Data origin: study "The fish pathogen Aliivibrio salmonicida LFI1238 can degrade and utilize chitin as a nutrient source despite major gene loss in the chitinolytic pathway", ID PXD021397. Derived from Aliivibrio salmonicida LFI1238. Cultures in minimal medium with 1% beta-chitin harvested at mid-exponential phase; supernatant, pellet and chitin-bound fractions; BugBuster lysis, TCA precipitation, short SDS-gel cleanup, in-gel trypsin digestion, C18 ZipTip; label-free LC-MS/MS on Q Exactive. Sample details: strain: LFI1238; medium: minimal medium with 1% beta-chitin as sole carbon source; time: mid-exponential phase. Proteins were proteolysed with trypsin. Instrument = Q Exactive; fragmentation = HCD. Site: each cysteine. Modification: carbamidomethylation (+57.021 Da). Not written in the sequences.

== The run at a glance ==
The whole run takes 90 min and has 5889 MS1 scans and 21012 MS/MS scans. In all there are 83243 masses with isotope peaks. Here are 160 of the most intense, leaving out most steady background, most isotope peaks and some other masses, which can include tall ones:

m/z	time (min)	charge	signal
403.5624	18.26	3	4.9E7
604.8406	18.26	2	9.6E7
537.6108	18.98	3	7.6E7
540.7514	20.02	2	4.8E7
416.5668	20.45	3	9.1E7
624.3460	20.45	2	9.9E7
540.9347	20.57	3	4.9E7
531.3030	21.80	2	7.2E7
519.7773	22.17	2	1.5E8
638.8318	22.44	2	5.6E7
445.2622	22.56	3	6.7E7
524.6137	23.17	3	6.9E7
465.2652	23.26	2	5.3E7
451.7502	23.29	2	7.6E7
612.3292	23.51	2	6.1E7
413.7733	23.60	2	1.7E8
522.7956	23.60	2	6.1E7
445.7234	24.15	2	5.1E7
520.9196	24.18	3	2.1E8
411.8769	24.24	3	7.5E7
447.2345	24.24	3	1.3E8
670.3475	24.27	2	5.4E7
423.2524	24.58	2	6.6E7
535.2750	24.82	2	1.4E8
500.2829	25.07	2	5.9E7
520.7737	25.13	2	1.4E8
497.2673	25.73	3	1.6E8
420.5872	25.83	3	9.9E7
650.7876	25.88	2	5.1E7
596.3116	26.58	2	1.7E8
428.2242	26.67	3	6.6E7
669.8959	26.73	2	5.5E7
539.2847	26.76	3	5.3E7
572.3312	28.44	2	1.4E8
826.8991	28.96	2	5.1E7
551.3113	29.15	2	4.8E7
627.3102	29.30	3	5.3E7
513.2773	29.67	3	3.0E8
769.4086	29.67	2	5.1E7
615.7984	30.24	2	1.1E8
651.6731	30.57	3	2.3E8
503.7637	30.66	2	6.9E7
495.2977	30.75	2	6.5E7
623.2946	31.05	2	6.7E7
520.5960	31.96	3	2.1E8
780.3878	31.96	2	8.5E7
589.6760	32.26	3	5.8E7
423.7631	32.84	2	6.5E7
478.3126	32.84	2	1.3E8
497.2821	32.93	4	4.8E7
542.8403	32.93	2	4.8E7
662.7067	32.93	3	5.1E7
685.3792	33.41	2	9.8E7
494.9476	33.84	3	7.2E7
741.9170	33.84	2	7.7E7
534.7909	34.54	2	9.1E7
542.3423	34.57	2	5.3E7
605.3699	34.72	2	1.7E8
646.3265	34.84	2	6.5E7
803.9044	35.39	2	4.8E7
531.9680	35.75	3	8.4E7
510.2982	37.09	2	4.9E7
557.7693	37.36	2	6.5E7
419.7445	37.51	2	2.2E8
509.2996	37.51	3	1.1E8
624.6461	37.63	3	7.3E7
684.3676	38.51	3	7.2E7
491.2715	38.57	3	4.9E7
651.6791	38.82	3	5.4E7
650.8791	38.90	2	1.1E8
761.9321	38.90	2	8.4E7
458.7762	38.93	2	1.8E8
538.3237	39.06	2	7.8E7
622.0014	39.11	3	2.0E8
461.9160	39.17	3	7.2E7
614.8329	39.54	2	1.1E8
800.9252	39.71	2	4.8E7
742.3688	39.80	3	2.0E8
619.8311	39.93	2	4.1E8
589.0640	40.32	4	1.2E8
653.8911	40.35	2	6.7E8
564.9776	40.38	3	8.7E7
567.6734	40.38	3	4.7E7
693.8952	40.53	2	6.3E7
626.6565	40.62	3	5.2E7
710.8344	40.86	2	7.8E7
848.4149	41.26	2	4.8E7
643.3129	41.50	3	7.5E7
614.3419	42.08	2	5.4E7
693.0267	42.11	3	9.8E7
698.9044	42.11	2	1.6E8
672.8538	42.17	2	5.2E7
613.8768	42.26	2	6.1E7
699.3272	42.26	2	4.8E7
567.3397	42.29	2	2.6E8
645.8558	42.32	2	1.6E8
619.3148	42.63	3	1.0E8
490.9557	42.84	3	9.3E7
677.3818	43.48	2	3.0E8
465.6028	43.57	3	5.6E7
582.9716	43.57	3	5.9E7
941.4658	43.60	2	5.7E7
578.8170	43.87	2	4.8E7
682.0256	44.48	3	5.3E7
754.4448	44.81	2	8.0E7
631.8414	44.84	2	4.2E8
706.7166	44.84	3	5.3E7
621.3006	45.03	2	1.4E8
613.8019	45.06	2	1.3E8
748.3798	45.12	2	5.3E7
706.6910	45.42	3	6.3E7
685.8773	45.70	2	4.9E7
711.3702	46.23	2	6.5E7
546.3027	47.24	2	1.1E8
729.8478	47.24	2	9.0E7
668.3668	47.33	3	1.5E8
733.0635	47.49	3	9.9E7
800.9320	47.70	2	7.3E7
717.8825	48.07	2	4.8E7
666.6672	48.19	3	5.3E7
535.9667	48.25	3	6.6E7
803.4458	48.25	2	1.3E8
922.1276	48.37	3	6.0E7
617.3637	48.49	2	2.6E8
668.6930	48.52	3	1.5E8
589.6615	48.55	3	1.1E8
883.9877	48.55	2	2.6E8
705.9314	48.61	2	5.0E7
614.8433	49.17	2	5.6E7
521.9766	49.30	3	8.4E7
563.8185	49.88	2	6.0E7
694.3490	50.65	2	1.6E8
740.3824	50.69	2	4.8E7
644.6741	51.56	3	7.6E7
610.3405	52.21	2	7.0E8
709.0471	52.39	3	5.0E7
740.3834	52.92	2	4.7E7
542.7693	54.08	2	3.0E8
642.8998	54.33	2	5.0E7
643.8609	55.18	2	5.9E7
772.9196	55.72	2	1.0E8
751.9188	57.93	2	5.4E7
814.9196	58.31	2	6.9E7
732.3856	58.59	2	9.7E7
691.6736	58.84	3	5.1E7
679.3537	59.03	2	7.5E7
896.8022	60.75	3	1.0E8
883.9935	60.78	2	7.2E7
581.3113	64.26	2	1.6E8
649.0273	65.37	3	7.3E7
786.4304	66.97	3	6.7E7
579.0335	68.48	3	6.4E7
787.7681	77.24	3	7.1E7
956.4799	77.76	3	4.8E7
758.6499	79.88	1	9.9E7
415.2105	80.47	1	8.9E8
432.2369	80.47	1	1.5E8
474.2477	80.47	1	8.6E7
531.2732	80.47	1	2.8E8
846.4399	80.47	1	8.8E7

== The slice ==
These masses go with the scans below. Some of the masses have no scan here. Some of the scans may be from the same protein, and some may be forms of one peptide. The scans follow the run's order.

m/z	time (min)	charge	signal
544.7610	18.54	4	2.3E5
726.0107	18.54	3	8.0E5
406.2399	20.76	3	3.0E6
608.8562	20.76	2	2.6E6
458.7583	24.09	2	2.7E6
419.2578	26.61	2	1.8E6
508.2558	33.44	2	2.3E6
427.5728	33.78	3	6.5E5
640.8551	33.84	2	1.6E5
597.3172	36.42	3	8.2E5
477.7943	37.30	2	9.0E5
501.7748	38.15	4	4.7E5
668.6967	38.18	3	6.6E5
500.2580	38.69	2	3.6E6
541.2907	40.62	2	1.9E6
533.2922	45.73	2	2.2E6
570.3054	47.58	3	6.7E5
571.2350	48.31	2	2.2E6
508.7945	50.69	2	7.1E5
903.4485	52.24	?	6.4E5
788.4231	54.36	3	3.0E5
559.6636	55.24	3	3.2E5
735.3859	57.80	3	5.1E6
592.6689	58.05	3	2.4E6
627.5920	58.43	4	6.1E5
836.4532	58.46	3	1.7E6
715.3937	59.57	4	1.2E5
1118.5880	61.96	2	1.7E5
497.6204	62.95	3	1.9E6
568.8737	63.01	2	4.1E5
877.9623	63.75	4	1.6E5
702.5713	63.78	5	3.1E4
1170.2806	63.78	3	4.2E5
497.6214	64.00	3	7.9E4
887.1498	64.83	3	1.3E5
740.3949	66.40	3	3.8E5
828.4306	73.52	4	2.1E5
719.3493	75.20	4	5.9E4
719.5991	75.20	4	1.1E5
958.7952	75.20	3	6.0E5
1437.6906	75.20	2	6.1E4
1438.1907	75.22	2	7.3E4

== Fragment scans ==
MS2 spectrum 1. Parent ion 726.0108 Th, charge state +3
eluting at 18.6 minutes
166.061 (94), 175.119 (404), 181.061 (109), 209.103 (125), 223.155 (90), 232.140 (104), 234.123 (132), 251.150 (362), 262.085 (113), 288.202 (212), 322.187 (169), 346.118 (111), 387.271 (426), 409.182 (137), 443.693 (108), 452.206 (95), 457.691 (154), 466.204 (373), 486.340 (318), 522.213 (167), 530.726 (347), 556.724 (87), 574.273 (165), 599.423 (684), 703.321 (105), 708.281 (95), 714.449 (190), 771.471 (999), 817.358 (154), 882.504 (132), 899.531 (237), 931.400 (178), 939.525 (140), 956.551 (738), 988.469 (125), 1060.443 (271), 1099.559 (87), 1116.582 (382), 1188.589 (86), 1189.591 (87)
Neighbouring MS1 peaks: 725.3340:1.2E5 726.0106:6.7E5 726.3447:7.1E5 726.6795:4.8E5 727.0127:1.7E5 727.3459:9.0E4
Best match: LHAHDENNECGQGDLVVIR
ID confidence: confident, 99%
Identified fragments: y1 = 175.119; int HA = 209.103; a2 = 223.155; b2 = 251.150; y2 = 288.202; b3 = 322.187; int CGQ = 346.118; y3 = 387.271; b7²⁺ = 409.182; b8-NH3²⁺ = 457.691; b8²⁺ = 466.204; y4 = 486.340; b9-NH3²⁺ = 522.213; b9²⁺ = 530.726; b5 = 574.273; y5 = 599.423; b6 = 703.321; y6 = 714.449; y7 = 771.471; b7 = 817.358; y8-NH3 = 882.504; y8 = 899.531; b8 = 931.400; y9-NH3 = 939.525; y9 = 956.551; b9 = 1060.443; y10-NH3 = 1099.559; y10 = 1116.582

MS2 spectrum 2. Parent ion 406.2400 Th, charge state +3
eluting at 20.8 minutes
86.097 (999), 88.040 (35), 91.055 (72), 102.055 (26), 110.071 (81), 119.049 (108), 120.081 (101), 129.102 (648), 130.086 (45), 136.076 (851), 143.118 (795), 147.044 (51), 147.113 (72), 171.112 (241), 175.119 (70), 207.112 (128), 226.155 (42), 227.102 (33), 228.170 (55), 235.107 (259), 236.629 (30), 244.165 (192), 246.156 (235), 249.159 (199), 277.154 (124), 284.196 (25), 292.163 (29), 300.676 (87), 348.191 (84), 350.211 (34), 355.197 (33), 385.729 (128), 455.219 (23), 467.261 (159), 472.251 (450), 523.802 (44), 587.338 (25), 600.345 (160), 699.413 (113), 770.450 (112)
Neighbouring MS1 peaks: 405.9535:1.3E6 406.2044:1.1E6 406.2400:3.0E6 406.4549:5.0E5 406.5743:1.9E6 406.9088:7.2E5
Best match: GLLYAVKPEAR
ID confidence: confident, 99%
Identified fragments: imm. L/I = 86.097; imm. E = 102.055; imm. Y = 136.076; a2 = 143.118; b2 = 171.112; y1 = 175.119; int YA-CO = 207.112; int KP = 226.155; int PE = 227.102; int VK = 228.170; int YA = 235.107; y4²⁺ = 236.629; y2 = 246.156; int LY-CO = 249.159; int LY = 277.154; b3 = 284.196; y5-NH3²⁺ = 292.163; y5²⁺ = 300.676; int LYA = 348.191; y6²⁺ = 350.211; int KPE = 355.197; y7²⁺ = 385.729; y4-NH3 = 455.219; y8²⁺ = 467.261; y4 = 472.251; y9²⁺ = 523.802; y5 = 600.345; y6 = 699.413; y7 = 770.450

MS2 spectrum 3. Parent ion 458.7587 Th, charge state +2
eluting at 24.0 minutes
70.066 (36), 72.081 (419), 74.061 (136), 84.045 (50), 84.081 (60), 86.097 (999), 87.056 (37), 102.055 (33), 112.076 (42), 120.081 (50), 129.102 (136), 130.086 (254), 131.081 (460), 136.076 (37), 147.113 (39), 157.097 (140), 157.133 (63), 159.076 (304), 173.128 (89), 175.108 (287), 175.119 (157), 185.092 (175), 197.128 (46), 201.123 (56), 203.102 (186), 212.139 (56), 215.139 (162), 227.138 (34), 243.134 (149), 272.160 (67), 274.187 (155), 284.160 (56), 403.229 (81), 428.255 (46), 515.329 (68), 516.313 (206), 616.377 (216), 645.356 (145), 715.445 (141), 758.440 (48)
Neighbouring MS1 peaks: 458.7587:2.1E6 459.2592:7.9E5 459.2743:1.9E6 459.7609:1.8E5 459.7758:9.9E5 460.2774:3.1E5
Best match: SALEIEVR
ID confidence: confident, 99%
Identified fragments: imm. V = 72.081; imm. E-H2O = 84.045; imm. L/I = 86.097; imm. E = 102.055; a2 = 131.081; b2 = 159.076; y1 = 175.119; int LE-CO = 215.139; int LE = 243.134; b3 = 272.160; y2 = 274.187; y3 = 403.229; y4 = 516.313; y5 = 645.356; y6 = 758.440

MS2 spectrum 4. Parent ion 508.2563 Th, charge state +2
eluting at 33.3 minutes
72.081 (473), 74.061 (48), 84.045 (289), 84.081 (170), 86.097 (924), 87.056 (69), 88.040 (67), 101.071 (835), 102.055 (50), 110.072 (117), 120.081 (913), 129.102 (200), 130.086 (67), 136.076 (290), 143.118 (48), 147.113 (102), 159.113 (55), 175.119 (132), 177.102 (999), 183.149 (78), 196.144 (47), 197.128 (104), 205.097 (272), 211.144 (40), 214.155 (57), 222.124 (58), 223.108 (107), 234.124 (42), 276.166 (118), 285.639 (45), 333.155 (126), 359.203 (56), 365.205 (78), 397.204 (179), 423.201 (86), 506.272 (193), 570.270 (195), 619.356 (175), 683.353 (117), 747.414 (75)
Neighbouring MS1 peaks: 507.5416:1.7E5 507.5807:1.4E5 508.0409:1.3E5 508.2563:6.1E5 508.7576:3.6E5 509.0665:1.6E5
Best match: GFQLFM(+15.99)TR
ID confidence: confident, 99%
Identified fragments: imm. T = 74.061; imm. Q-NH3 = 84.045; imm. L/I = 86.097; imm. Q = 101.071; imm. F = 120.081; y1 = 175.119; a2 = 177.102; b2 = 205.097; y2 = 276.166; y4²⁺ = 285.639; b3 = 333.155; y3-CH4SO = 359.203; y6-H2O²⁺ = 397.204; y3 = 423.201; y4-CH4SO = 506.272; y4 = 570.270; y5-CH4SO = 619.356; y5 = 683.353; y6-CH4SO = 747.414

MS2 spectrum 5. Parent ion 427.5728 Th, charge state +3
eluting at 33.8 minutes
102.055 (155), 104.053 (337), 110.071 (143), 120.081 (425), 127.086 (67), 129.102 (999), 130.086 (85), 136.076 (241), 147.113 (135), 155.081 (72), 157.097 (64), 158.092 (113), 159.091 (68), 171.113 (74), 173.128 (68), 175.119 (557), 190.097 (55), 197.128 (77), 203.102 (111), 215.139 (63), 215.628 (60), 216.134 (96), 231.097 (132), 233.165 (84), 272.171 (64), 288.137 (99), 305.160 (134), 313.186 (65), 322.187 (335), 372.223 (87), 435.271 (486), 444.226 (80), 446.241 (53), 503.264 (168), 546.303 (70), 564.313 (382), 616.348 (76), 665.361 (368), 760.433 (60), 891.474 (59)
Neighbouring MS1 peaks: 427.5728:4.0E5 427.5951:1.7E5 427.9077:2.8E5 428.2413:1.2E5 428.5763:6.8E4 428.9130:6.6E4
Best match: SKGVMLTELFR
ID confidence: confident, 98%
Identified fragments: imm. E = 102.055; imm. M = 104.053; imm. F = 120.081; int GV-CO = 129.102; int GV = 157.097; y1-NH3 = 158.092; y1 = 175.119; int LT-H2O = 197.128; int TE-CO = 203.102; int LT = 215.139; b2 = 216.134; int TE = 231.097; int GVM = 288.137; y2-NH3 = 305.160; y2 = 322.187; b4 = 372.223; y3 = 435.271; y7-H2O²⁺ = 446.241; b5 = 503.264; y4-H2O = 546.303; y4 = 564.313; b6 = 616.348; y5 = 665.361; y6-H2O = 760.433; y7-H2O = 891.474

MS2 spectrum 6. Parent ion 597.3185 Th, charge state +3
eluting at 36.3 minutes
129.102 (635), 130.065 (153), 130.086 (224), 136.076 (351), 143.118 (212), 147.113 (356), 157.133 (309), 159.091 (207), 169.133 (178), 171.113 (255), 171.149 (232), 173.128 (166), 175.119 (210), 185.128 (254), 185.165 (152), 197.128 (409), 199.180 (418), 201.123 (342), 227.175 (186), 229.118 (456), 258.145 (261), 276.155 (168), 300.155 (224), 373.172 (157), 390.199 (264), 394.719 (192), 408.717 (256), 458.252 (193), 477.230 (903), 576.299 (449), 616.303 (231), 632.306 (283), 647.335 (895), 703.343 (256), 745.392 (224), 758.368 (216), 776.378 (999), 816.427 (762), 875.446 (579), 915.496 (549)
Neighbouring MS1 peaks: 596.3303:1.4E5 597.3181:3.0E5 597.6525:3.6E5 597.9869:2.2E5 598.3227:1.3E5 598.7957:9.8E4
Best match: M(+15.99)NKEILAVVEAVSNEK
ID confidence: confident, 99%
Identified fragments: y1-H2O = 129.102; y1-NH3 = 130.086; int AV-CO = 143.118; y1 = 147.113; int LA-CO = 157.133; int AV = 171.113; int LA = 185.128; int IL-CO = 199.180; int VE-CO = 201.123; int IL = 227.175; int VE = 229.118; y2-H2O = 258.145; y2 = 276.155; int VEA = 300.155; y3-NH3 = 373.172; y3 = 390.199; b7²⁺ = 408.717; b8²⁺ = 458.252; y4 = 477.230; y5 = 576.299; b5 = 632.306; y6 = 647.335; b6 = 745.392; y7-H2O = 758.368; y7 = 776.378; b7 = 816.427; y8 = 875.446; b8 = 915.496

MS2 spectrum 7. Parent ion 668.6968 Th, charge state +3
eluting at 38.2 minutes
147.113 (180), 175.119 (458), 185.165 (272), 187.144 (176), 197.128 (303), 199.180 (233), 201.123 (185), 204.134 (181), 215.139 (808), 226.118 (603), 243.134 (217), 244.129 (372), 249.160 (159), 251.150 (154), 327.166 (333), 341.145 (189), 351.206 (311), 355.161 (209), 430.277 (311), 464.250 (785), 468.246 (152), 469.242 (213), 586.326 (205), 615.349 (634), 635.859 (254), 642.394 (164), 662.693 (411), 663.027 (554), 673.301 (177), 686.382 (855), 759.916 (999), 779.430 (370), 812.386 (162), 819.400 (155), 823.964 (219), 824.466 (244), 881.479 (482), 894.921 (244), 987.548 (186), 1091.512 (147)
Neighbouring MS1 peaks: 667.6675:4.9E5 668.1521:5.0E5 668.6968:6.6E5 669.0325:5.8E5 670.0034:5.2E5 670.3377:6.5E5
Best match: EIDKFTVIELDRDLAAR
ID confidence: confident, 99%
Identified fragments: y1 = 175.119; int TV = 201.123; a2 = 215.139; b2 = 243.134; int DK = 244.129; y6²⁺ = 351.206; y4 = 430.277; b4-H2O = 468.246; y10²⁺ = 586.326; y11²⁺ = 635.859; precursor-H2O³⁺ = 662.693; precursor-NH3³⁺ = 663.027; y12²⁺ = 686.382; y13²⁺ = 759.916; y14²⁺ = 823.964; y14²⁺+i = 824.466; y15²⁺ = 881.479

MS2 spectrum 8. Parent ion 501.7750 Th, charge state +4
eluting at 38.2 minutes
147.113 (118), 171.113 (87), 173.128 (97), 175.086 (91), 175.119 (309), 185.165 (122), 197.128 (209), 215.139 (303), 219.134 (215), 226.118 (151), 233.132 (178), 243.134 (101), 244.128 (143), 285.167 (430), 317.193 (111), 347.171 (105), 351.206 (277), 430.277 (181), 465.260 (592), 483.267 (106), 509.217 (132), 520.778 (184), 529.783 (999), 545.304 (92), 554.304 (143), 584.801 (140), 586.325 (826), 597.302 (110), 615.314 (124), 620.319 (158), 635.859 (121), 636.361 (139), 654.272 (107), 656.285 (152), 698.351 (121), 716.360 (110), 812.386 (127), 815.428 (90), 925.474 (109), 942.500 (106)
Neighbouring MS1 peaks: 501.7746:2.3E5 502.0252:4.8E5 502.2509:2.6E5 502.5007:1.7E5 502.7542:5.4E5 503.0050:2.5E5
Same neutral mass as scan 7, at another charge and at about the same time. Shared peaks include that scan's b2, y1, y4, y6²⁺, y10²⁺ and y11²⁺.
Best match: EIDKFTVIELDRDLAAR
ID confidence: confident, 99%
Identified fragments: y1 = 175.119; a2 = 215.139; b2 = 243.134; int DK = 244.128; y3 = 317.193; y6²⁺ = 351.206; y4 = 430.277; y8²⁺ = 465.260; y9-H2O²⁺ = 520.778; y9²⁺ = 529.783; y5 = 545.304; y10²⁺ = 586.325; b5-H2O = 615.314; y11²⁺ = 635.859; y11²⁺+i = 636.361; b6-H2O = 716.360; b7-H2O = 815.428

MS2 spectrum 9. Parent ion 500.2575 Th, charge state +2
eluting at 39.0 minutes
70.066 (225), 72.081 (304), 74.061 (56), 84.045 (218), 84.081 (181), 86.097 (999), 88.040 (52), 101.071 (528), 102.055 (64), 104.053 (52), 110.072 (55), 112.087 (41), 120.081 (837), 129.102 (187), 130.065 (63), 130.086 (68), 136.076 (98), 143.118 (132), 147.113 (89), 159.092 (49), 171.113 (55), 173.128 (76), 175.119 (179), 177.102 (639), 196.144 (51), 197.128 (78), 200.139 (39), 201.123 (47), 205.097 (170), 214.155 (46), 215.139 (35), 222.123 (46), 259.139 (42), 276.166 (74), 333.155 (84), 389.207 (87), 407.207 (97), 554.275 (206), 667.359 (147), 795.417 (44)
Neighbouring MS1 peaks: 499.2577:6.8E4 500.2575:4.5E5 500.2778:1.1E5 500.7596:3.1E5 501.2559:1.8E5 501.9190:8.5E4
Compared with scan 4, the neutral mass is about 16.00 Da lighter. Recurring here: scan 4's b2, b3, y1 and y2. Moved by the same mass: that scan's y3 to 407.207, y4 to 554.275, y5 to 667.359.
Best match: GFQLFMTR
ID confidence: confident, 99%
Identified fragments: imm. T = 74.061; imm. Q-NH3 = 84.045; imm. L/I = 86.097; imm. Q = 101.071; imm. M = 104.053; imm. R-NH3 = 112.087; imm. F = 120.081; y1 = 175.119; a2 = 177.102; b2 = 205.097; y2-NH3 = 259.139; y2 = 276.166; b3 = 333.155; y6-H2O²⁺ = 389.207; y3 = 407.207; y4 = 554.275; y5 = 667.359; y6 = 795.417

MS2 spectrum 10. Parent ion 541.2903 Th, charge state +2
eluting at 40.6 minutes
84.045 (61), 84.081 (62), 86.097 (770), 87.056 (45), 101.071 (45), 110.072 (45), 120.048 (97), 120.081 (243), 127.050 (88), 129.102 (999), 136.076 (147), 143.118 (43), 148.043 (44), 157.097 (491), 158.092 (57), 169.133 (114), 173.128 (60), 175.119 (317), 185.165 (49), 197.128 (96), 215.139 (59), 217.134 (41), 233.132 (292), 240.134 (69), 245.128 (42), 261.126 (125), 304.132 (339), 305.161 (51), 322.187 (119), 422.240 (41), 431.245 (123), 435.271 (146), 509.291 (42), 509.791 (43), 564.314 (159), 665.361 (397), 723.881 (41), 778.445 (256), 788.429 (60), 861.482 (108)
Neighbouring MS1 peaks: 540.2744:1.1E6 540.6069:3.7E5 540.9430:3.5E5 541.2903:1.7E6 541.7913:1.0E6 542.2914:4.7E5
Compared with scan 5, the neutral mass is about 199.13 Da lighter. Recurring here: scan 5's y1, y2, y3, y4 and y5. Shifted by that mass: that scan's b5 to 304.132 (b3 here).
Best match: GVM(+15.99)LTELFR
ID confidence: confident, 99%
Identified fragments: imm. E-H2O = 84.045; imm. L/I = 86.097; imm. F = 120.081; a2 = 129.102; b2 = 157.097; y1-NH3 = 158.092; y1 = 175.119; int LT-H2O = 197.128; int LT = 215.139; int M(+15.99)L-CO = 233.132; b3-CH4SO = 240.134; int M(+15.99)L = 261.126; b3 = 304.132; y2-NH3 = 305.161; y2 = 322.187; y3 = 435.271; precursor-CH4SO²⁺ = 509.291; precursor-CH4SO²⁺+i = 509.791; y4 = 564.314; y5 = 665.361; y6 = 778.445; y7-CH4SO = 861.482

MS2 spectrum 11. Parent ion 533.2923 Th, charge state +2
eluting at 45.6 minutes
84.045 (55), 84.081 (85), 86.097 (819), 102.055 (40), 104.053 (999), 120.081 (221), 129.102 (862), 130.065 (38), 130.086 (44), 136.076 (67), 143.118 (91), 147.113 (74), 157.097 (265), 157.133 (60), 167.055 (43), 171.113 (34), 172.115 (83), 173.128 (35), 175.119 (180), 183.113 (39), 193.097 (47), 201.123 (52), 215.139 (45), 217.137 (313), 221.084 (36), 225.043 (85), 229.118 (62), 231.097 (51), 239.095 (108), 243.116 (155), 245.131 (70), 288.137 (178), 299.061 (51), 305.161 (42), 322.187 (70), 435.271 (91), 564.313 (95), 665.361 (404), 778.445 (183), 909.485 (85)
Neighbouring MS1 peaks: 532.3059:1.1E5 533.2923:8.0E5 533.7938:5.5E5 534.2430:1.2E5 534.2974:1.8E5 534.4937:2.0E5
Against scan 10, this peptide measures about 16.00 Da lighter. The peaks in common include that scan's b2, y1, y2, y3, y4, y5 and y6. Moved by the same mass: scan 10's b3 to 288.137.
Best match: GVMLTELFR
ID confidence: confident, 99%
Identified fragments: imm. E-H2O = 84.045; imm. L/I = 86.097; imm. E = 102.055; imm. M = 104.053; imm. F = 120.081; a2 = 129.102; b2 = 157.097; y1 = 175.119; int LT = 215.139; int ML-CO = 217.137; int TE = 231.097; int ML = 245.131; b3 = 288.137; y2-NH3 = 305.161; y2 = 322.187; y3 = 435.271; y4 = 564.313; y5 = 665.361; y6 = 778.445; y7 = 909.485

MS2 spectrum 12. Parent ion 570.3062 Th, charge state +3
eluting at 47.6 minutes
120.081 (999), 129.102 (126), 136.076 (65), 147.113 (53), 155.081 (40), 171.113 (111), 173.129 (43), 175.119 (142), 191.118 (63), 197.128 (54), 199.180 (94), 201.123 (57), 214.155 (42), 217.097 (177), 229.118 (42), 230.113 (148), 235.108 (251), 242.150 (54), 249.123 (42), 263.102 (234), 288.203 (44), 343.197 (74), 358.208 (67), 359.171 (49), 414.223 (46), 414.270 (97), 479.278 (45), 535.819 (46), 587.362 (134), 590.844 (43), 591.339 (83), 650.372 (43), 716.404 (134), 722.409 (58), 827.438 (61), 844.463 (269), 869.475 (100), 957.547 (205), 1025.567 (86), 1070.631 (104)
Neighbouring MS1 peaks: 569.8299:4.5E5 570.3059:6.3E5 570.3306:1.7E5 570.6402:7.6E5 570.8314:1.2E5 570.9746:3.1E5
Best match: FDFTQLIQEGNKLR
ID confidence: confident, 99%
Identified fragments: imm. F = 120.081; y1 = 175.119; int QL-CO = 214.155; int TQ = 230.113; a2 = 235.108; int QL = 242.150; int FT = 249.123; b2 = 263.102; y2 = 288.203; int TQL = 343.197; y7-NH3²⁺ = 414.223; y8²⁺ = 479.278; y9²⁺ = 535.819; y5 = 587.362; y10-H2O²⁺ = 590.844; y10-NH3²⁺ = 591.339; y11²⁺ = 650.372; y6 = 716.404; y7-NH3 = 827.438; y7 = 844.463; y8 = 957.547; y9 = 1070.631

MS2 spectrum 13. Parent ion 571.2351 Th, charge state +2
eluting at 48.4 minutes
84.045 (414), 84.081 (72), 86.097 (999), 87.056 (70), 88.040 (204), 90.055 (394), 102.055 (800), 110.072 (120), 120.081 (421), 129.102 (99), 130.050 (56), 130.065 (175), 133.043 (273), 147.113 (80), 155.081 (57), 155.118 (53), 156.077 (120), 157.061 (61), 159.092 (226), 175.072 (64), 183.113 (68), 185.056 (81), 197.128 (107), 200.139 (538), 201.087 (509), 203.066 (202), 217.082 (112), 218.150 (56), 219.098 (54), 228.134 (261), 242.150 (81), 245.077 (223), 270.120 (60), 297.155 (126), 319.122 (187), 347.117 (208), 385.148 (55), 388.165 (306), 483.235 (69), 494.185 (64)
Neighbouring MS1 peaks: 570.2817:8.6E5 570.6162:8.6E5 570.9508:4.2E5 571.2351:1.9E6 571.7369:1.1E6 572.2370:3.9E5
Best match: NICWFSDEA
ID confidence: confident, 99%
Identified fragments: imm. E-H2O = 84.045; imm. L/I = 86.097; a1 = 87.056; imm. D = 88.040; y1 = 90.055; imm. E = 102.055; imm. F = 120.081; imm. C(cam) = 133.043; imm. W = 159.092; int SD-CO = 175.072; int SD-H2O = 185.056; a2 = 200.139; y2-H2O = 201.087; int SD = 203.066; int DE-CO = 217.082; y2 = 219.098; b2 = 228.134; int DE = 245.077; int CW-CO = 319.122; int CW = 347.117; b3 = 388.165; int CWF = 494.185

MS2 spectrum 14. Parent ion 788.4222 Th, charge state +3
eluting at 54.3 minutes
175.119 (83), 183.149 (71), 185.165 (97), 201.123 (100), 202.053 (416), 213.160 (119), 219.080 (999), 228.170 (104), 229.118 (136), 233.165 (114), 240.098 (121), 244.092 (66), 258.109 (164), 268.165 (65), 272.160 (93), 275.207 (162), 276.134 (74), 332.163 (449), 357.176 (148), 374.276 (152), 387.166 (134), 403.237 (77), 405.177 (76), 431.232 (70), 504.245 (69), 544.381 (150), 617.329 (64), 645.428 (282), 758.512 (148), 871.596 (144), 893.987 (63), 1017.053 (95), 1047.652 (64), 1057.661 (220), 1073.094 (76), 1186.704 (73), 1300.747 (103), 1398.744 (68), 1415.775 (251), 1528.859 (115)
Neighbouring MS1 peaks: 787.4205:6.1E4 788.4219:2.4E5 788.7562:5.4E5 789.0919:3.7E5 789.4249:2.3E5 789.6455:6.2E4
Best match: AM(+15.99)IVEQFIDNEGELITGIVKK
ID confidence: confident, 99%
Identified fragments: int IV-CO = 185.165; int VE-CO = 201.123; int IV = 213.160; b2 = 219.080; int VK = 228.170; int VE = 229.118; int EQ-H2O = 240.098; int NE = 244.092; int EQ = 258.109; b3-CH4SO = 268.165; int ITG = 272.160; y2 = 275.207; int QF = 276.134; b3 = 332.163; int VEQ = 357.176; y3 = 374.276; int EQF-H2O = 387.166; a4 = 403.237; int EQF = 405.177; b4 = 431.232; int VEQF = 504.245; y5 = 544.381; y6 = 645.428; y7 = 758.512; y8 = 871.596; y16-NH3²⁺ = 893.987; y10 = 1057.661; y19²⁺ = 1073.094; y11 = 1186.704; y12 = 1300.747; y13-NH3 = 1398.744; y13 = 1415.775; y14 = 1528.859

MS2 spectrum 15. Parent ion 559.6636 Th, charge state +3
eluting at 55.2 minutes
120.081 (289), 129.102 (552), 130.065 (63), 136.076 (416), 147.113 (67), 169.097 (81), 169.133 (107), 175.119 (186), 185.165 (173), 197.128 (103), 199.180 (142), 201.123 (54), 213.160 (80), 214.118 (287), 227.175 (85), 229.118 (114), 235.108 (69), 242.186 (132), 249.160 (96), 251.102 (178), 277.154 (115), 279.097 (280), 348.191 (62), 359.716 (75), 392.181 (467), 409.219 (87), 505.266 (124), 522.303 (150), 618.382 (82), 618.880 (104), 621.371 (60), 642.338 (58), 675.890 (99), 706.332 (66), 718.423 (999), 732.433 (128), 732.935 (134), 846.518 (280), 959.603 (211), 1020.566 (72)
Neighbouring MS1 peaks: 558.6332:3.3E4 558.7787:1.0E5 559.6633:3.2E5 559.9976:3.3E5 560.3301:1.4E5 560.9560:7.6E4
Best match: GGVIDYLLKPVIFSR
ID confidence: confident, 99%
Identified fragments: imm. F = 120.081; imm. Y = 136.076; int PV-CO = 169.133; y1 = 175.119; int VI-CO = 185.165; int PV = 197.128; int LL-CO = 199.180; int ID-CO = 201.123; int VI = 213.160; b3 = 214.118; int LL = 227.175; int ID = 229.118; int FS = 235.108; int LK = 242.186; int YL-CO = 249.160; int DY-CO = 251.102; int YL = 277.154; int DY = 279.097; int IFS = 348.191; y6²⁺ = 359.716; int IDY = 392.181; y3 = 409.219; int IDYL = 505.266; y4 = 522.303; y10²⁺ = 618.382; y10²⁺+i = 618.880; y5 = 621.371; y11²⁺ = 675.890; y6 = 718.423; y12²⁺ = 732.433; y12²⁺+i = 732.935; y7 = 846.518; y8 = 959.603

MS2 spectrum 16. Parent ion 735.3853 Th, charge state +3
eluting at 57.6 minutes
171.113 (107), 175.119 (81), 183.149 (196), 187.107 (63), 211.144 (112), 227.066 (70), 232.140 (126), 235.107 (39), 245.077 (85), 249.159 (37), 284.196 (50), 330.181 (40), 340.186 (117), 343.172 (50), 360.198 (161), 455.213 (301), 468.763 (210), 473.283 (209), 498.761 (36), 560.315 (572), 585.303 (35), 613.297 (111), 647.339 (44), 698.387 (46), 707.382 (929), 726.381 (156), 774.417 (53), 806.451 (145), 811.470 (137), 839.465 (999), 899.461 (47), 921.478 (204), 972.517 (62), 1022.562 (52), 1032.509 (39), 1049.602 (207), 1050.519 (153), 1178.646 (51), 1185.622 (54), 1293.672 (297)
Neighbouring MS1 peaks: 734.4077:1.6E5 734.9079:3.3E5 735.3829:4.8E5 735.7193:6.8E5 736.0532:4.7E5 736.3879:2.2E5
Best match: no confident match

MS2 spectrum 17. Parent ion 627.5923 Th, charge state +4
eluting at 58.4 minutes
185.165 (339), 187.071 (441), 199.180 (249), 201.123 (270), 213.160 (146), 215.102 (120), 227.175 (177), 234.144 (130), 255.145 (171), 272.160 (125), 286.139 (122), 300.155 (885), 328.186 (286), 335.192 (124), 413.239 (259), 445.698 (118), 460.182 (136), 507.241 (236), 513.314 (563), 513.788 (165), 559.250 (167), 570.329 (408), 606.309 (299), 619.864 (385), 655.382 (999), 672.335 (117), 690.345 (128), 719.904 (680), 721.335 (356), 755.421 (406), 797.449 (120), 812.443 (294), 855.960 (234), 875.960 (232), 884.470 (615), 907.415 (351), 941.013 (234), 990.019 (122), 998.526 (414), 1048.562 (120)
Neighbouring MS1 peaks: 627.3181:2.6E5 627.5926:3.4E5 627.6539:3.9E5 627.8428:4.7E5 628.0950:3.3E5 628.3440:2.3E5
Best match: DAIIVDLGSNAEAVILREDQLPR
ID confidence: confident, 99%
Identified fragments: int IV-CO = 185.165; b2 = 187.071; int II-CO = 199.180; int IV = 213.160; int VD = 215.102; int II = 227.175; y2-NH3 = 255.145; a3 = 272.160; int DLG = 286.139; b3 = 300.155; int IVD = 328.186; b4 = 413.239; y4 = 513.314; y8²⁺ = 513.788; y9²⁺ = 570.329; y10²⁺ = 619.864; y11²⁺ = 655.382; y12²⁺ = 719.904; y13²⁺ = 755.421; y14²⁺ = 812.443; y15²⁺ = 855.960; y16-NH3²⁺ = 875.960; b9 = 884.470; y17²⁺ = 941.013; y18-NH3²⁺ = 990.019
Probably co-isolated: EGYQVILAVWDVGDTSK (3+), giving y2 = 234.144; y3 = 335.192; y5 = 507.241; y6 = 606.309; b6 = 690.345; y7 = 721.335; y8 = 907.415

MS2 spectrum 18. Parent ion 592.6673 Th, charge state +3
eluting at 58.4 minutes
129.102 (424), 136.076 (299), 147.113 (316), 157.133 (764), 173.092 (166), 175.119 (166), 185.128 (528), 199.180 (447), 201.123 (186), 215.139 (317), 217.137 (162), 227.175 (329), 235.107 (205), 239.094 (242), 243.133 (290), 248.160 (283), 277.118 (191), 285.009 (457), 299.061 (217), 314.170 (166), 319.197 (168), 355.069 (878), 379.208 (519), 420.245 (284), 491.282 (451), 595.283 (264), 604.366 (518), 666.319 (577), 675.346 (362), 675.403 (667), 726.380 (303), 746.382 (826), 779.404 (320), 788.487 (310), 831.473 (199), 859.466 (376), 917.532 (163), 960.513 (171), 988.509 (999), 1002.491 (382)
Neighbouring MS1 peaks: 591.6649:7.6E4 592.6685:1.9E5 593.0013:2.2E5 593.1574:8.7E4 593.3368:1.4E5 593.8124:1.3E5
Best match: ERIFEALEIALATATK
ID confidence: confident, 99%
Identified fragments: y1-H2O = 129.102; y1 = 147.113; y2 = 248.160; int EAL = 314.170; y3 = 319.197; y4 = 420.245; y5 = 491.282; y6 = 604.366; b5 = 675.346; y7 = 675.403; b6 = 746.382; y8 = 788.487; a7 = 831.473; b7 = 859.466; y9 = 917.532; a8 = 960.513; b8 = 988.509

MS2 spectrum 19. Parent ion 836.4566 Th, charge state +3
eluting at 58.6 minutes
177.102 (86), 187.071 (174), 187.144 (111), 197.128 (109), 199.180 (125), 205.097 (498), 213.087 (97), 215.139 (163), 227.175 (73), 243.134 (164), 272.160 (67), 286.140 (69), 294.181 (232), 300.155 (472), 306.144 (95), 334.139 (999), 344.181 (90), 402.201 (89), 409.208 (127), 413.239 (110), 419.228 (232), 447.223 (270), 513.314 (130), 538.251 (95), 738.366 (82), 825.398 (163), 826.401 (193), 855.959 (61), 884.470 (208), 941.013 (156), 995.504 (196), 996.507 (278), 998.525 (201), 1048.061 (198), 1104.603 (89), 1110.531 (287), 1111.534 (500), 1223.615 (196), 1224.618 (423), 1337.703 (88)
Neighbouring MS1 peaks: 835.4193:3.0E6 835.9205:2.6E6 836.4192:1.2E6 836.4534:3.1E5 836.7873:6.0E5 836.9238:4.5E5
The same neutral mass as scan 17, at another charge and at about the same time. Shared peaks include that scan's b2, b3, b4, b9, y4, y15²⁺ and y17²⁺.
Best match: DAIIVDLGSNAEAVILREDQLPR
ID confidence: fairly confident, 90%
Identified fragments: b2 = 187.071; a3 = 272.160; int DLG = 286.140; b3 = 300.155; b4 = 413.239; y4 = 513.314; y15²⁺ = 855.959; b9 = 884.470; y17²⁺ = 941.013; y19²⁺ = 1048.061; y20²⁺ = 1104.603
Probably co-isolated: FGEIIDGLSSLEDFK (2+), giving b2 = 205.097; y2 = 294.181; b3 = 334.139; y3 = 409.208; b4 = 447.223; y4 = 538.251; y6 = 738.366; y7 = 825.398; y9 = 995.504; y10 = 1110.531; y11 = 1223.615

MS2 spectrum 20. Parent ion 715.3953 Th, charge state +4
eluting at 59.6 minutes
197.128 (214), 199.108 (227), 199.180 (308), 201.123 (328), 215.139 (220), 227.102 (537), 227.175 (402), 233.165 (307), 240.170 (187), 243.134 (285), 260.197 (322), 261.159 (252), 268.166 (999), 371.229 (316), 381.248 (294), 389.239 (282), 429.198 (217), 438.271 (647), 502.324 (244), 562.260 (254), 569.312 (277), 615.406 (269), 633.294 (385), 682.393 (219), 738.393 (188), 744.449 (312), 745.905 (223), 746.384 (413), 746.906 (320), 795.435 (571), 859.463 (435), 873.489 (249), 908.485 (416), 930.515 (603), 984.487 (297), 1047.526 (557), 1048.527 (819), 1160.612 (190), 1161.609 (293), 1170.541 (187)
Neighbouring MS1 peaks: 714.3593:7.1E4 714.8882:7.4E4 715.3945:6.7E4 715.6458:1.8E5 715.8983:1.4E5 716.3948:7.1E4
Best match: SKGVMLTELFRVEVPEIGEELIEIK
ID confidence: fairly confident, 90%
Identified fragments: b2-NH3 = 199.108; y2 = 260.197; y3-H2O = 371.229; y3 = 389.239; int EIGE = 429.198; y4 = 502.324; y5 = 615.406; y6 = 744.449; b13²⁺ = 745.905; b14²⁺ = 795.435; y7 = 873.489; b16²⁺ = 908.485; y8 = 930.515

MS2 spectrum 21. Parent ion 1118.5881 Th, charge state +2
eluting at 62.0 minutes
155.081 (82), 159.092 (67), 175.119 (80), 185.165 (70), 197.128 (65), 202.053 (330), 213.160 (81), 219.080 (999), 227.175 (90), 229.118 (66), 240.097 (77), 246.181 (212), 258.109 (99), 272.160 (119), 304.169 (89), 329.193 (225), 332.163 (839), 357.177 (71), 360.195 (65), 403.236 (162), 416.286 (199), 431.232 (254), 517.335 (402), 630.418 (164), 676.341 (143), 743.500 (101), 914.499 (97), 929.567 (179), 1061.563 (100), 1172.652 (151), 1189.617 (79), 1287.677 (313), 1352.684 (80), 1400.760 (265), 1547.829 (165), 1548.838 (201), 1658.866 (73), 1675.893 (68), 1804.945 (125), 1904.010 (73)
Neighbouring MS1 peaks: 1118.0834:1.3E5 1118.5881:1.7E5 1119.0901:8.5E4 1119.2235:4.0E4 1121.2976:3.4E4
Best match: AM(+15.99)IVEQFIDNEGELITGIVK picked at isotope +1
ID confidence: confident, 99%
Identified fragments: b2-CH4SO = 155.081; int IV-CO = 185.165; int IV = 213.160; b2 = 219.080; int LI = 227.175; int VE = 229.118; int EQ-H2O = 240.097; y2 = 246.181; int EQ = 258.109; int ITG = 272.160; a3 = 304.169; b3 = 332.163; int VEQ = 357.177; int M(+15.99)IV = 360.195; a4 = 403.236; y4 = 416.286; b4 = 431.232; y5 = 517.335; y6 = 630.418; y7 = 743.500; y9 = 929.567; y11 = 1172.652; y12 = 1287.677; y13 = 1400.760; y14 = 1547.829; y14+i = 1548.838; y15-NH3 = 1658.866; y15 = 1675.893; y16 = 1804.945; y17 = 1904.010

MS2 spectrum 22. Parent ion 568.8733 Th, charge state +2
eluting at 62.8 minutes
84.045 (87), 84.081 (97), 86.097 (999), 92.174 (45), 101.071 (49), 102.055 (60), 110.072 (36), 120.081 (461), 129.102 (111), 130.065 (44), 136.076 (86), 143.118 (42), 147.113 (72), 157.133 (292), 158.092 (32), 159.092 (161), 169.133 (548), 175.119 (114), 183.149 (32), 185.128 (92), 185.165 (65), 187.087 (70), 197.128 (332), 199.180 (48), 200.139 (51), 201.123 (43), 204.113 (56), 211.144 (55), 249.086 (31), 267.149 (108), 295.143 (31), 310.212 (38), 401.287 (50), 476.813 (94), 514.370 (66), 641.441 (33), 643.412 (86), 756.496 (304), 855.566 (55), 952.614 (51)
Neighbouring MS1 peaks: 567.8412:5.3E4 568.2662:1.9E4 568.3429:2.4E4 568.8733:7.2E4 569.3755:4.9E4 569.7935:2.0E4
Best match: AIPVLELLLR
ID confidence: confident, 99%
Identified fragments: imm. E-H2O = 84.045; imm. L/I = 86.097; imm. E = 102.055; a2 = 157.133; y1-NH3 = 158.092; int PV-CO = 169.133; y1 = 175.119; int IP-CO = 183.149; b2 = 185.128; int PV = 197.128; int IP = 211.144; int IPV = 310.212; y3 = 401.287; y8²⁺ = 476.813; y4 = 514.370; y5 = 643.412; y6 = 756.496; y7 = 855.566; y8 = 952.614

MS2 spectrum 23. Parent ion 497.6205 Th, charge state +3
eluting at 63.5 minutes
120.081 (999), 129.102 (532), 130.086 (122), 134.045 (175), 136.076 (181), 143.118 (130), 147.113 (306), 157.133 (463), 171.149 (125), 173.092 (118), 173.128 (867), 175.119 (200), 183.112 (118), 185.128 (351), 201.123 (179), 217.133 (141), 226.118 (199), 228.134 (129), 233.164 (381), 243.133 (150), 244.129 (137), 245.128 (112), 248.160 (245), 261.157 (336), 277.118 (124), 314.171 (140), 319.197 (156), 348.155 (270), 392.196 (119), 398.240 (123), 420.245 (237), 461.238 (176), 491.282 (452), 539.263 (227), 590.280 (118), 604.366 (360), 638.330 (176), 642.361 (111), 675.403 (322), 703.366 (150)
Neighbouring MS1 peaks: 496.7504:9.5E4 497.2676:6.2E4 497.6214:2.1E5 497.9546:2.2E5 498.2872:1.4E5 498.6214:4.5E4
Compared with scan 18, the neutral mass is about 285.14 Da lighter. The peaks in common include scan 18's y1, y2, y3, y4, y5, y6 and y7. Moved by the same mass: that scan's b6 to 461.238 (b4 here), b8 to 703.366 (b6 here).
Best match: IFEALEIALATATK
ID confidence: confident, 99%
Identified fragments: imm. F = 120.081; y1-H2O = 129.102; y1-NH3 = 130.086; y1 = 147.113; int AL-CO = 157.133; int AT = 173.092; int AL = 185.128; int ATA-H2O = 226.118; a2 = 233.164; int LE = 243.133; int ATA = 244.129; y2 = 248.160; b2 = 261.157; int FE = 277.118; int EAL = 314.171; y3 = 319.197; int FEA = 348.155; y4 = 420.245; b4 = 461.238; y5 = 491.282; y6 = 604.366; y7 = 675.403; b6 = 703.366
Probably co-isolated: QVGIPFIVVFMNK (3+), giving b2 = 228.134; y3 = 392.196; b4 = 398.240; y4 = 539.263; y5 = 638.330; b6 = 642.361

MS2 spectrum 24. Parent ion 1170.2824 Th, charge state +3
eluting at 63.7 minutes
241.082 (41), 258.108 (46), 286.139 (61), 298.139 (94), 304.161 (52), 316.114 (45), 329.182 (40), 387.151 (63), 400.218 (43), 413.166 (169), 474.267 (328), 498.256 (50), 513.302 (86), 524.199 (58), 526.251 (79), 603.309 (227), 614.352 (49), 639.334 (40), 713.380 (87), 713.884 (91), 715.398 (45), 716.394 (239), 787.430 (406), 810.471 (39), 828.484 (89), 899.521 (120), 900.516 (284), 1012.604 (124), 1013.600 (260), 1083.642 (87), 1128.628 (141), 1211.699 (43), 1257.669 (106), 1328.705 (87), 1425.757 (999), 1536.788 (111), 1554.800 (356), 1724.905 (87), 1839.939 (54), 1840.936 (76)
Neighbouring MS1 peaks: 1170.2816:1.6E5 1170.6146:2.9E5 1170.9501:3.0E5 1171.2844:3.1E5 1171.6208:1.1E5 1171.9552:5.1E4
Best match: AKEALTTLALAQEESLDGIEPAEDLLALEGLER
ID confidence: confident, 99%
Identified fragments: int QE = 258.108; int LDG = 286.139; int EPA = 298.139; y2 = 304.161; int AED = 316.114; b3 = 329.182; int QEE = 387.151; b4 = 400.218; int PAED = 413.166; y4 = 474.267; b5 = 513.302; int PAEDL = 526.251; y5 = 603.309; b6 = 614.352; int PAEDLL = 639.334; y13²⁺ = 713.380; y13²⁺+i = 713.884; b7 = 715.398; y6 = 716.394; y7 = 787.430; b8-H2O = 810.471; b8 = 828.484; b9 = 899.521; y8 = 900.516; b10 = 1012.604; y9 = 1013.600; b11 = 1083.642; y10 = 1128.628; b12 = 1211.699; y11 = 1257.669; y12 = 1328.705; y13 = 1425.757; y14-H2O = 1536.788; y14 = 1554.800; y16 = 1724.905; y17 = 1839.939; y17+i = 1840.936

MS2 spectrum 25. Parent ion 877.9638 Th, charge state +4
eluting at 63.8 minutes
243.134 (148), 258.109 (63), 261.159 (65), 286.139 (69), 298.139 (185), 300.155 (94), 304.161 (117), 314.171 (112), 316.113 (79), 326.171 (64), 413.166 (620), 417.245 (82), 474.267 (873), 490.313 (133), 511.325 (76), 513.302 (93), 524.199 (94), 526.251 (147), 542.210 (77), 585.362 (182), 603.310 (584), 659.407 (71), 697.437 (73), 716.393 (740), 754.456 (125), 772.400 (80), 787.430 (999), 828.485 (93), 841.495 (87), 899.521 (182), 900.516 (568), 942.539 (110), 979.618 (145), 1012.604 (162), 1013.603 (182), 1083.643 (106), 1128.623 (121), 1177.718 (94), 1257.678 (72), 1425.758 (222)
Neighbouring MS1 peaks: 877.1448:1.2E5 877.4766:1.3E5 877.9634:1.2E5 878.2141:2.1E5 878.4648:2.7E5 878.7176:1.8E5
The same neutral mass as scan 24, at another charge and at about the same time. Shared peaks include that scan's y5, y6, y7, y8, y9, y10, y11 and y13.
Best match: AKEALTTLALAQEESLDGIEPAEDLLALEGLER
ID confidence: confident, 99%
Identified fragments: int IE = 243.134; int QE = 258.109; int LDG = 286.139; int EPA = 298.139; int GIE = 300.155; y2 = 304.161; int EAL = 314.171; int AED = 316.113; int PAED = 413.166; y3 = 417.245; y4 = 474.267; b5 = 513.302; int PAEDL = 526.251; y5 = 603.310; y6 = 716.393; y7 = 787.430; b8 = 828.485; b9 = 899.521; y8 = 900.516; b10 = 1012.604; y9 = 1013.603; b11 = 1083.643; y10 = 1128.623; y11 = 1257.678; y13 = 1425.758

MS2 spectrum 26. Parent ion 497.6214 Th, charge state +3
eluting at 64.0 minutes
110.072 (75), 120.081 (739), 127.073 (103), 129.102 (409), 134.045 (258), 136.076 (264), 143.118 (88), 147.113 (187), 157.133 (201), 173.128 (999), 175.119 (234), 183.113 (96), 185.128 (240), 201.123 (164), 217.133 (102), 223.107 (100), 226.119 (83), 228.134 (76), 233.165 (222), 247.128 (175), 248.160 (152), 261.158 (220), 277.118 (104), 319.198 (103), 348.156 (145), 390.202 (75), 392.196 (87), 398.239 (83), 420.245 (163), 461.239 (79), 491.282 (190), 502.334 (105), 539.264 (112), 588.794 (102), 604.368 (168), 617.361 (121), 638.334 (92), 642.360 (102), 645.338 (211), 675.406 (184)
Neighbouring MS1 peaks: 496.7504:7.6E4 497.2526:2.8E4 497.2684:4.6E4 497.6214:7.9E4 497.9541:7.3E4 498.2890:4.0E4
The same precursor as scan 23. The peaks in common include scan 23's b4, y1, y2, y3, y4, y5, y6 and y7.
Best match: IFEALEIALATATK
ID confidence: confident, 99%
Identified fragments: imm. F = 120.081; y1-H2O = 129.102; y1 = 147.113; a2 = 233.165; y2 = 248.160; b2 = 261.158; y3 = 319.198; int FEA = 348.156; b3 = 390.202; y4 = 420.245; b4 = 461.239; y5 = 491.282; y6 = 604.368; y7 = 675.406

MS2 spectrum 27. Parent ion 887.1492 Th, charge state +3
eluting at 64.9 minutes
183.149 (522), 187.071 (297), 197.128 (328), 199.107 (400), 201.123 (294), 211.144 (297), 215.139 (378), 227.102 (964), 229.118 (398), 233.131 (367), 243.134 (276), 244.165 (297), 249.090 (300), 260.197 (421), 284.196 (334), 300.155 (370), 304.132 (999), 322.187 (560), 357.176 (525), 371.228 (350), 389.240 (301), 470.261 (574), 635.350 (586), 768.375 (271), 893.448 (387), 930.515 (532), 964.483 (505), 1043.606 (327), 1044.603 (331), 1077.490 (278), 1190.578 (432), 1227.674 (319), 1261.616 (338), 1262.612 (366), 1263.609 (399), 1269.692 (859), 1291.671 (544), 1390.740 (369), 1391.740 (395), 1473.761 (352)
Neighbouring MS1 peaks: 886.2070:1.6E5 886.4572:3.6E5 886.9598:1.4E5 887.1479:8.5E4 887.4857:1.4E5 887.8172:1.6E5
Relative to scan 20, this peptide measures about 199.13 Da lighter. The peaks in common include scan 20's y2, y3 and y8.
Best match: GVM(+15.99)LTELFRVEVPEIGEELIEIK
ID confidence: fairly confident, 90%
Identified fragments: y2 = 260.197; int EIG = 300.155; b3 = 304.132; y3-H2O = 371.228; y3 = 389.240; y11²⁺ = 635.350; y8 = 930.515; y9 = 1043.606; y9+i = 1044.603; b11-CH4SO = 1227.674; y11 = 1269.692; b11 = 1291.671; b12 = 1390.740; b12+i = 1391.740

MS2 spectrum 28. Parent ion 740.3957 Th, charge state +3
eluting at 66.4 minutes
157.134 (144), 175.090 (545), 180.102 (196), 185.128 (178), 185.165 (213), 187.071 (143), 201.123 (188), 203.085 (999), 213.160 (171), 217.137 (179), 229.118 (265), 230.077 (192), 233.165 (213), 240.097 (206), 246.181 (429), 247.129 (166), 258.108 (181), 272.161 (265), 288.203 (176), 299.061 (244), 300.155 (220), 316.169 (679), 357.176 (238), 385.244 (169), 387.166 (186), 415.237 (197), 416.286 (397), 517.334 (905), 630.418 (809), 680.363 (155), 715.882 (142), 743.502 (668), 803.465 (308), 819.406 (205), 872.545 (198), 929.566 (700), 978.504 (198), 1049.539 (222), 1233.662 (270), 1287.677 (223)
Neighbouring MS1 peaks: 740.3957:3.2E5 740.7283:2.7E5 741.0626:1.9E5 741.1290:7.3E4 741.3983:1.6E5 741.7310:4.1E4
Best match: AMIVEQFIDNEGELITGIVK
ID confidence: confident, 99%
Identified fragments: a2 = 175.090; int IV-CO = 185.165; int EG = 187.071; int VE-CO = 201.123; b2 = 203.085; int IV = 213.160; int VE = 229.118; int DN = 230.077; int EQ-H2O = 240.097; y2 = 246.181; int EQ = 258.108; int ITG = 272.161; int GEL = 300.155; b3 = 316.169; int VEQ = 357.176; int LITG = 385.244; b4 = 415.237; y4 = 416.286; y5 = 517.334; y6 = 630.418; y7 = 743.502; b7 = 819.406; y8 = 872.545; y9 = 929.566; y12 = 1287.677

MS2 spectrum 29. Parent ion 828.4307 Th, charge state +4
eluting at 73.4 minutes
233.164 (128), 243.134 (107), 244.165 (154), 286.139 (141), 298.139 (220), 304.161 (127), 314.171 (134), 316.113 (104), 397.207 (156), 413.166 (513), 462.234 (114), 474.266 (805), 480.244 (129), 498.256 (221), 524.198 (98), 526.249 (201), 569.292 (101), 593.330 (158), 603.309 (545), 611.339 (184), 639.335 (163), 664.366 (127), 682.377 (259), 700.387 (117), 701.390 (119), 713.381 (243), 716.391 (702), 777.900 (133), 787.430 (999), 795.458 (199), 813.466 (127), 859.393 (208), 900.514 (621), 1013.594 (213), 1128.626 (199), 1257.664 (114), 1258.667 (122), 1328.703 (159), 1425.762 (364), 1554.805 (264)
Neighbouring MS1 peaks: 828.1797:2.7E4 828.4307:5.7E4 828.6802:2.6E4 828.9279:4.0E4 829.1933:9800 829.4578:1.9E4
Best match: EALTTLALAQEESLDGIEPAEDLLALEGLER picked at isotope +1
ID confidence: confident, 98%
Identified fragments: int IE = 243.134; int LDG = 286.139; int EPA = 298.139; y2 = 304.161; b3 = 314.171; int AED = 316.113; b4-H2O = 397.207; int PAED = 413.166; y4 = 474.266; b5-H2O = 498.256; int PAEDL = 526.249; y5 = 603.309; b6-H2O = 611.339; int PAEDLL = 639.335; b7-H2O = 682.377; b7 = 700.387; b7+i = 701.390; y13²⁺ = 713.381; y6 = 716.391; y14²⁺ = 777.900; y7 = 787.430; b8-H2O = 795.458; b8 = 813.466; y8 = 900.514; y9 = 1013.594; y10 = 1128.626; y11 = 1257.664; y11+i = 1258.667; y12 = 1328.703; y13 = 1425.762; y14 = 1554.805

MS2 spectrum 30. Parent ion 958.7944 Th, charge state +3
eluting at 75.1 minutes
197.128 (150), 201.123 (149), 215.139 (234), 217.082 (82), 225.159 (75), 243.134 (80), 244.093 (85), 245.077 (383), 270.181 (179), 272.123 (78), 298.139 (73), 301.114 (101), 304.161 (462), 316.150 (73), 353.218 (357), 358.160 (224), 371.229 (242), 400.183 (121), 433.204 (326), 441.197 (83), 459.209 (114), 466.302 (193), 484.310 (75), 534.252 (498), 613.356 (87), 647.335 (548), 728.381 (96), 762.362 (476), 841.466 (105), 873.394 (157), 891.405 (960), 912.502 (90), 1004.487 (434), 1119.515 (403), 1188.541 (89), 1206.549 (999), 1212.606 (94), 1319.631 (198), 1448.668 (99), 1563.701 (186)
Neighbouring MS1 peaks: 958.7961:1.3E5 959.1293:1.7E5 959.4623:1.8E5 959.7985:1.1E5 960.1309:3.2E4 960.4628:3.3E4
Best match: GVITLEDLADQGVDELSDIEDLTEER
ID confidence: confident, 99%
Identified fragments: int IT-H2O = 197.128; int LS = 201.123; int IT = 215.139; int ED-CO = 217.082; int LE = 243.134; int DQ = 244.093; int ED = 245.077; b3 = 270.181; int GVD = 272.123; int LSD-H2O = 298.139; int DQG = 301.114; y2 = 304.161; int LSD = 316.150; b4-H2O = 353.218; int LED = 358.160; b4 = 371.229; int DQGV = 400.183; y3 = 433.204; int TLED = 459.209; b5-H2O = 466.302; b5 = 484.310; y4 = 534.252; b6 = 613.356; y5 = 647.335; b7 = 728.381; y6 = 762.362; b8 = 841.466; y7-H2O = 873.394; y7 = 891.405; b9 = 912.502; y8 = 1004.487; y9 = 1119.515; y10-H2O = 1188.541; y10 = 1206.549; b12 = 1212.606; y11 = 1319.631; y12 = 1448.668; y13 = 1563.701

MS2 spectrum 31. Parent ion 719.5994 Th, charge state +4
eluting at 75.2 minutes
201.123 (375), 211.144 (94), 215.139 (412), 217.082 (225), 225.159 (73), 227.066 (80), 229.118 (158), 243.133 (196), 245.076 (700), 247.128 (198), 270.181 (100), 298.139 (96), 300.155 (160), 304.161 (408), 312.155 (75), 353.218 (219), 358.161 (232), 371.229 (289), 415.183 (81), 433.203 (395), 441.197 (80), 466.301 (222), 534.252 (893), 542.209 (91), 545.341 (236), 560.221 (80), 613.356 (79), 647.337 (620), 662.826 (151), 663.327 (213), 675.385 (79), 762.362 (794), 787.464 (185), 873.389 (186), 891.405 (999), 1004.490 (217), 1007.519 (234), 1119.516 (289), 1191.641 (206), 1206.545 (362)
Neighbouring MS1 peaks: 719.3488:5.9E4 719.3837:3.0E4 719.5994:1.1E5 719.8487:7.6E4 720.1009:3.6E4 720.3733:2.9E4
Best match: GVITLEDLADQGVDELSDIEDLTEER picked at isotope +1
ID confidence: fairly confident, 90%
Identified fragments: int LS = 201.123; int IT = 215.139; int ED-CO = 217.082; int ED-H2O = 227.066; int DL = 229.118; int LE = 243.133; int ED = 245.076; b3 = 270.181; int DLA = 300.155; y2 = 304.161; b4-H2O = 353.218; int LED = 358.161; b4 = 371.229; int DLAD = 415.183; y3 = 433.203; b5-H2O = 466.301; y4 = 534.252; b6 = 613.356; y5 = 647.337; y6 = 762.362; y7-H2O = 873.389; y7 = 891.405; y8 = 1004.490; y9 = 1119.516; y10 = 1206.545

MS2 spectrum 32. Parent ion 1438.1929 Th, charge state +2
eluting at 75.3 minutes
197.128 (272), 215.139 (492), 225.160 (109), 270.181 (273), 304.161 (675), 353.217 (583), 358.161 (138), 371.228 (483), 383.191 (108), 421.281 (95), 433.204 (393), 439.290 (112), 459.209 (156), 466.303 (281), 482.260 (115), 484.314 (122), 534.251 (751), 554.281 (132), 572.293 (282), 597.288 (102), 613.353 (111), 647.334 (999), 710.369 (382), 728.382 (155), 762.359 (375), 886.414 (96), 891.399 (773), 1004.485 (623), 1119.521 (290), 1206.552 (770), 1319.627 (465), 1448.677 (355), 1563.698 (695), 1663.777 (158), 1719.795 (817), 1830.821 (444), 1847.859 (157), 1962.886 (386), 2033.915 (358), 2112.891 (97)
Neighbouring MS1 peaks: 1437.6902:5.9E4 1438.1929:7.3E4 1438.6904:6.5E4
Best match: GVITLEDLADQGVDELSDIEDLTEER picked at isotope +1
ID confidence: confident, 99%
Identified fragments: int IT-H2O = 197.128; int IT = 215.139; b3 = 270.181; y2 = 304.161; b4-H2O = 353.217; int LED = 358.161; b4 = 371.228; y3 = 433.204; int TLED = 459.209; b5-H2O = 466.303; b5 = 484.314; y4 = 534.251; b6 = 613.353; y5 = 647.334; b7-H2O = 710.369; b7 = 728.382; y6 = 762.359; y7 = 891.399; y8 = 1004.485; y9 = 1119.521; y10 = 1206.552; y11 = 1319.627; y12 = 1448.677; y13 = 1563.698; y15 = 1719.795; y16-NH3 = 1830.821; y16 = 1847.859; y17 = 1962.886; y18 = 2033.915

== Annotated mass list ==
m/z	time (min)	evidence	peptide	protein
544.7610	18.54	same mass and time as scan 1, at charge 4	LHAHDENNECGQGDLVVIR	rpsQ
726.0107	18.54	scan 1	LHAHDENNECGQGDLVVIR	rpsQ
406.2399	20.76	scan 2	GLLYAVKPEAR	nusA
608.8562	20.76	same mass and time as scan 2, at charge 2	GLLYAVKPEAR	nusA
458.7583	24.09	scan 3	SALEIEVR	nusA
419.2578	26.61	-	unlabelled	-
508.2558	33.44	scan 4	GFQLFM(+15.99)TR	nusA
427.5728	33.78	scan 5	SKGVMLTELFR	nusA
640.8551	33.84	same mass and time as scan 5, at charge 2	SKGVMLTELFR	nusA
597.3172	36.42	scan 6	M(+15.99)NKEILAVVEAVSNEK	nusA
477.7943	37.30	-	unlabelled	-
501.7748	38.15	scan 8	EIDKFTVIELDRDLAAR	rsmA
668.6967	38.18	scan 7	EIDKFTVIELDRDLAAR	rsmA
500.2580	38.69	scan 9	GFQLFMTR	nusA
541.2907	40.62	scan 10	GVM(+15.99)LTELFR	nusA
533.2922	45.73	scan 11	GVMLTELFR	nusA
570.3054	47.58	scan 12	FDFTQLIQEGNKLR	rsmA
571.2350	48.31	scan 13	NICWFSDEA	nusA
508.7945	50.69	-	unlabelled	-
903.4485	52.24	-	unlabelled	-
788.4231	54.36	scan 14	AM(+15.99)IVEQFIDNEGELITGIVKK	nusA
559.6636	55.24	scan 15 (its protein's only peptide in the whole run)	GGVIDYLLKPVIFSR	Transcriptional regulatory protein (B6EIK1) (rests on one peptide)
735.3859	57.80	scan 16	unlabelled	-
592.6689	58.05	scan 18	ERIFEALEIALATATK	nusA
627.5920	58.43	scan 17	DAIIVDLGSNAEAVILREDQLPR	nusA
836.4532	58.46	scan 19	DAIIVDLGSNAEAVILREDQLPR	nusA
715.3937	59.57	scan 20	SKGVMLTELFRVEVPEIGEELIEIK	nusA
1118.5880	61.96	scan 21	AM(+15.99)IVEQFIDNEGELITGIVK picked at isotope +1	nusA
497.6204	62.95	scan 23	IFEALEIALATATK	nusA
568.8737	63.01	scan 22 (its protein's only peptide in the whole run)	AIPVLELLLR	Uncharacterized protein (B6EHT5) (rests on one peptide)
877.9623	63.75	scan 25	AKEALTTLALAQEESLDGIEPAEDLLALEGLER	nusA
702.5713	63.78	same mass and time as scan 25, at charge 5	AKEALTTLALAQEESLDGIEPAEDLLALEGLER	nusA
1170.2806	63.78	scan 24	AKEALTTLALAQEESLDGIEPAEDLLALEGLER	nusA
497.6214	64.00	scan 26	IFEALEIALATATK	nusA
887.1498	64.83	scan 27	GVM(+15.99)LTELFRVEVPEIGEELIEIK	nusA
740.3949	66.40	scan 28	AMIVEQFIDNEGELITGIVK	nusA
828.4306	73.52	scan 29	EALTTLALAQEESLDGIEPAEDLLALEGLER picked at isotope +1	nusA
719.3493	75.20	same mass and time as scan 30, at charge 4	GVITLEDLADQGVDELSDIEDLTEER	nusA
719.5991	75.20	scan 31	GVITLEDLADQGVDELSDIEDLTEER picked at isotope +1	nusA
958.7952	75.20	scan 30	GVITLEDLADQGVDELSDIEDLTEER	nusA
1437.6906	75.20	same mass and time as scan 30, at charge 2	GVITLEDLADQGVDELSDIEDLTEER	nusA
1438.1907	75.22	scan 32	GVITLEDLADQGVDELSDIEDLTEER picked at isotope +1	nusA

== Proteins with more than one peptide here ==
- Scans 2, 3, 4, 5, 6, 9, 10, 11, 13, 14, 17, 18, 19, 20, 21, 23, 24, 25, 26, 27, 28, 29, 30, 31 and 32: 17 peptides of Transcription termination/antitermination protein NusA (nusA, B6ENE1). These scans cover residues 1-16, 21-36, 39-46, 124-144, 148-170, 181-224, 410-442, 452-477 and 487-495 of its 495 residues.
- Scans 7, 8 and 12: 2 peptides of Ribosomal RNA small subunit methyltransferase A (rsmA, B6EL48). These scans cover residues 60-76 and 97-110 of its 277 residues.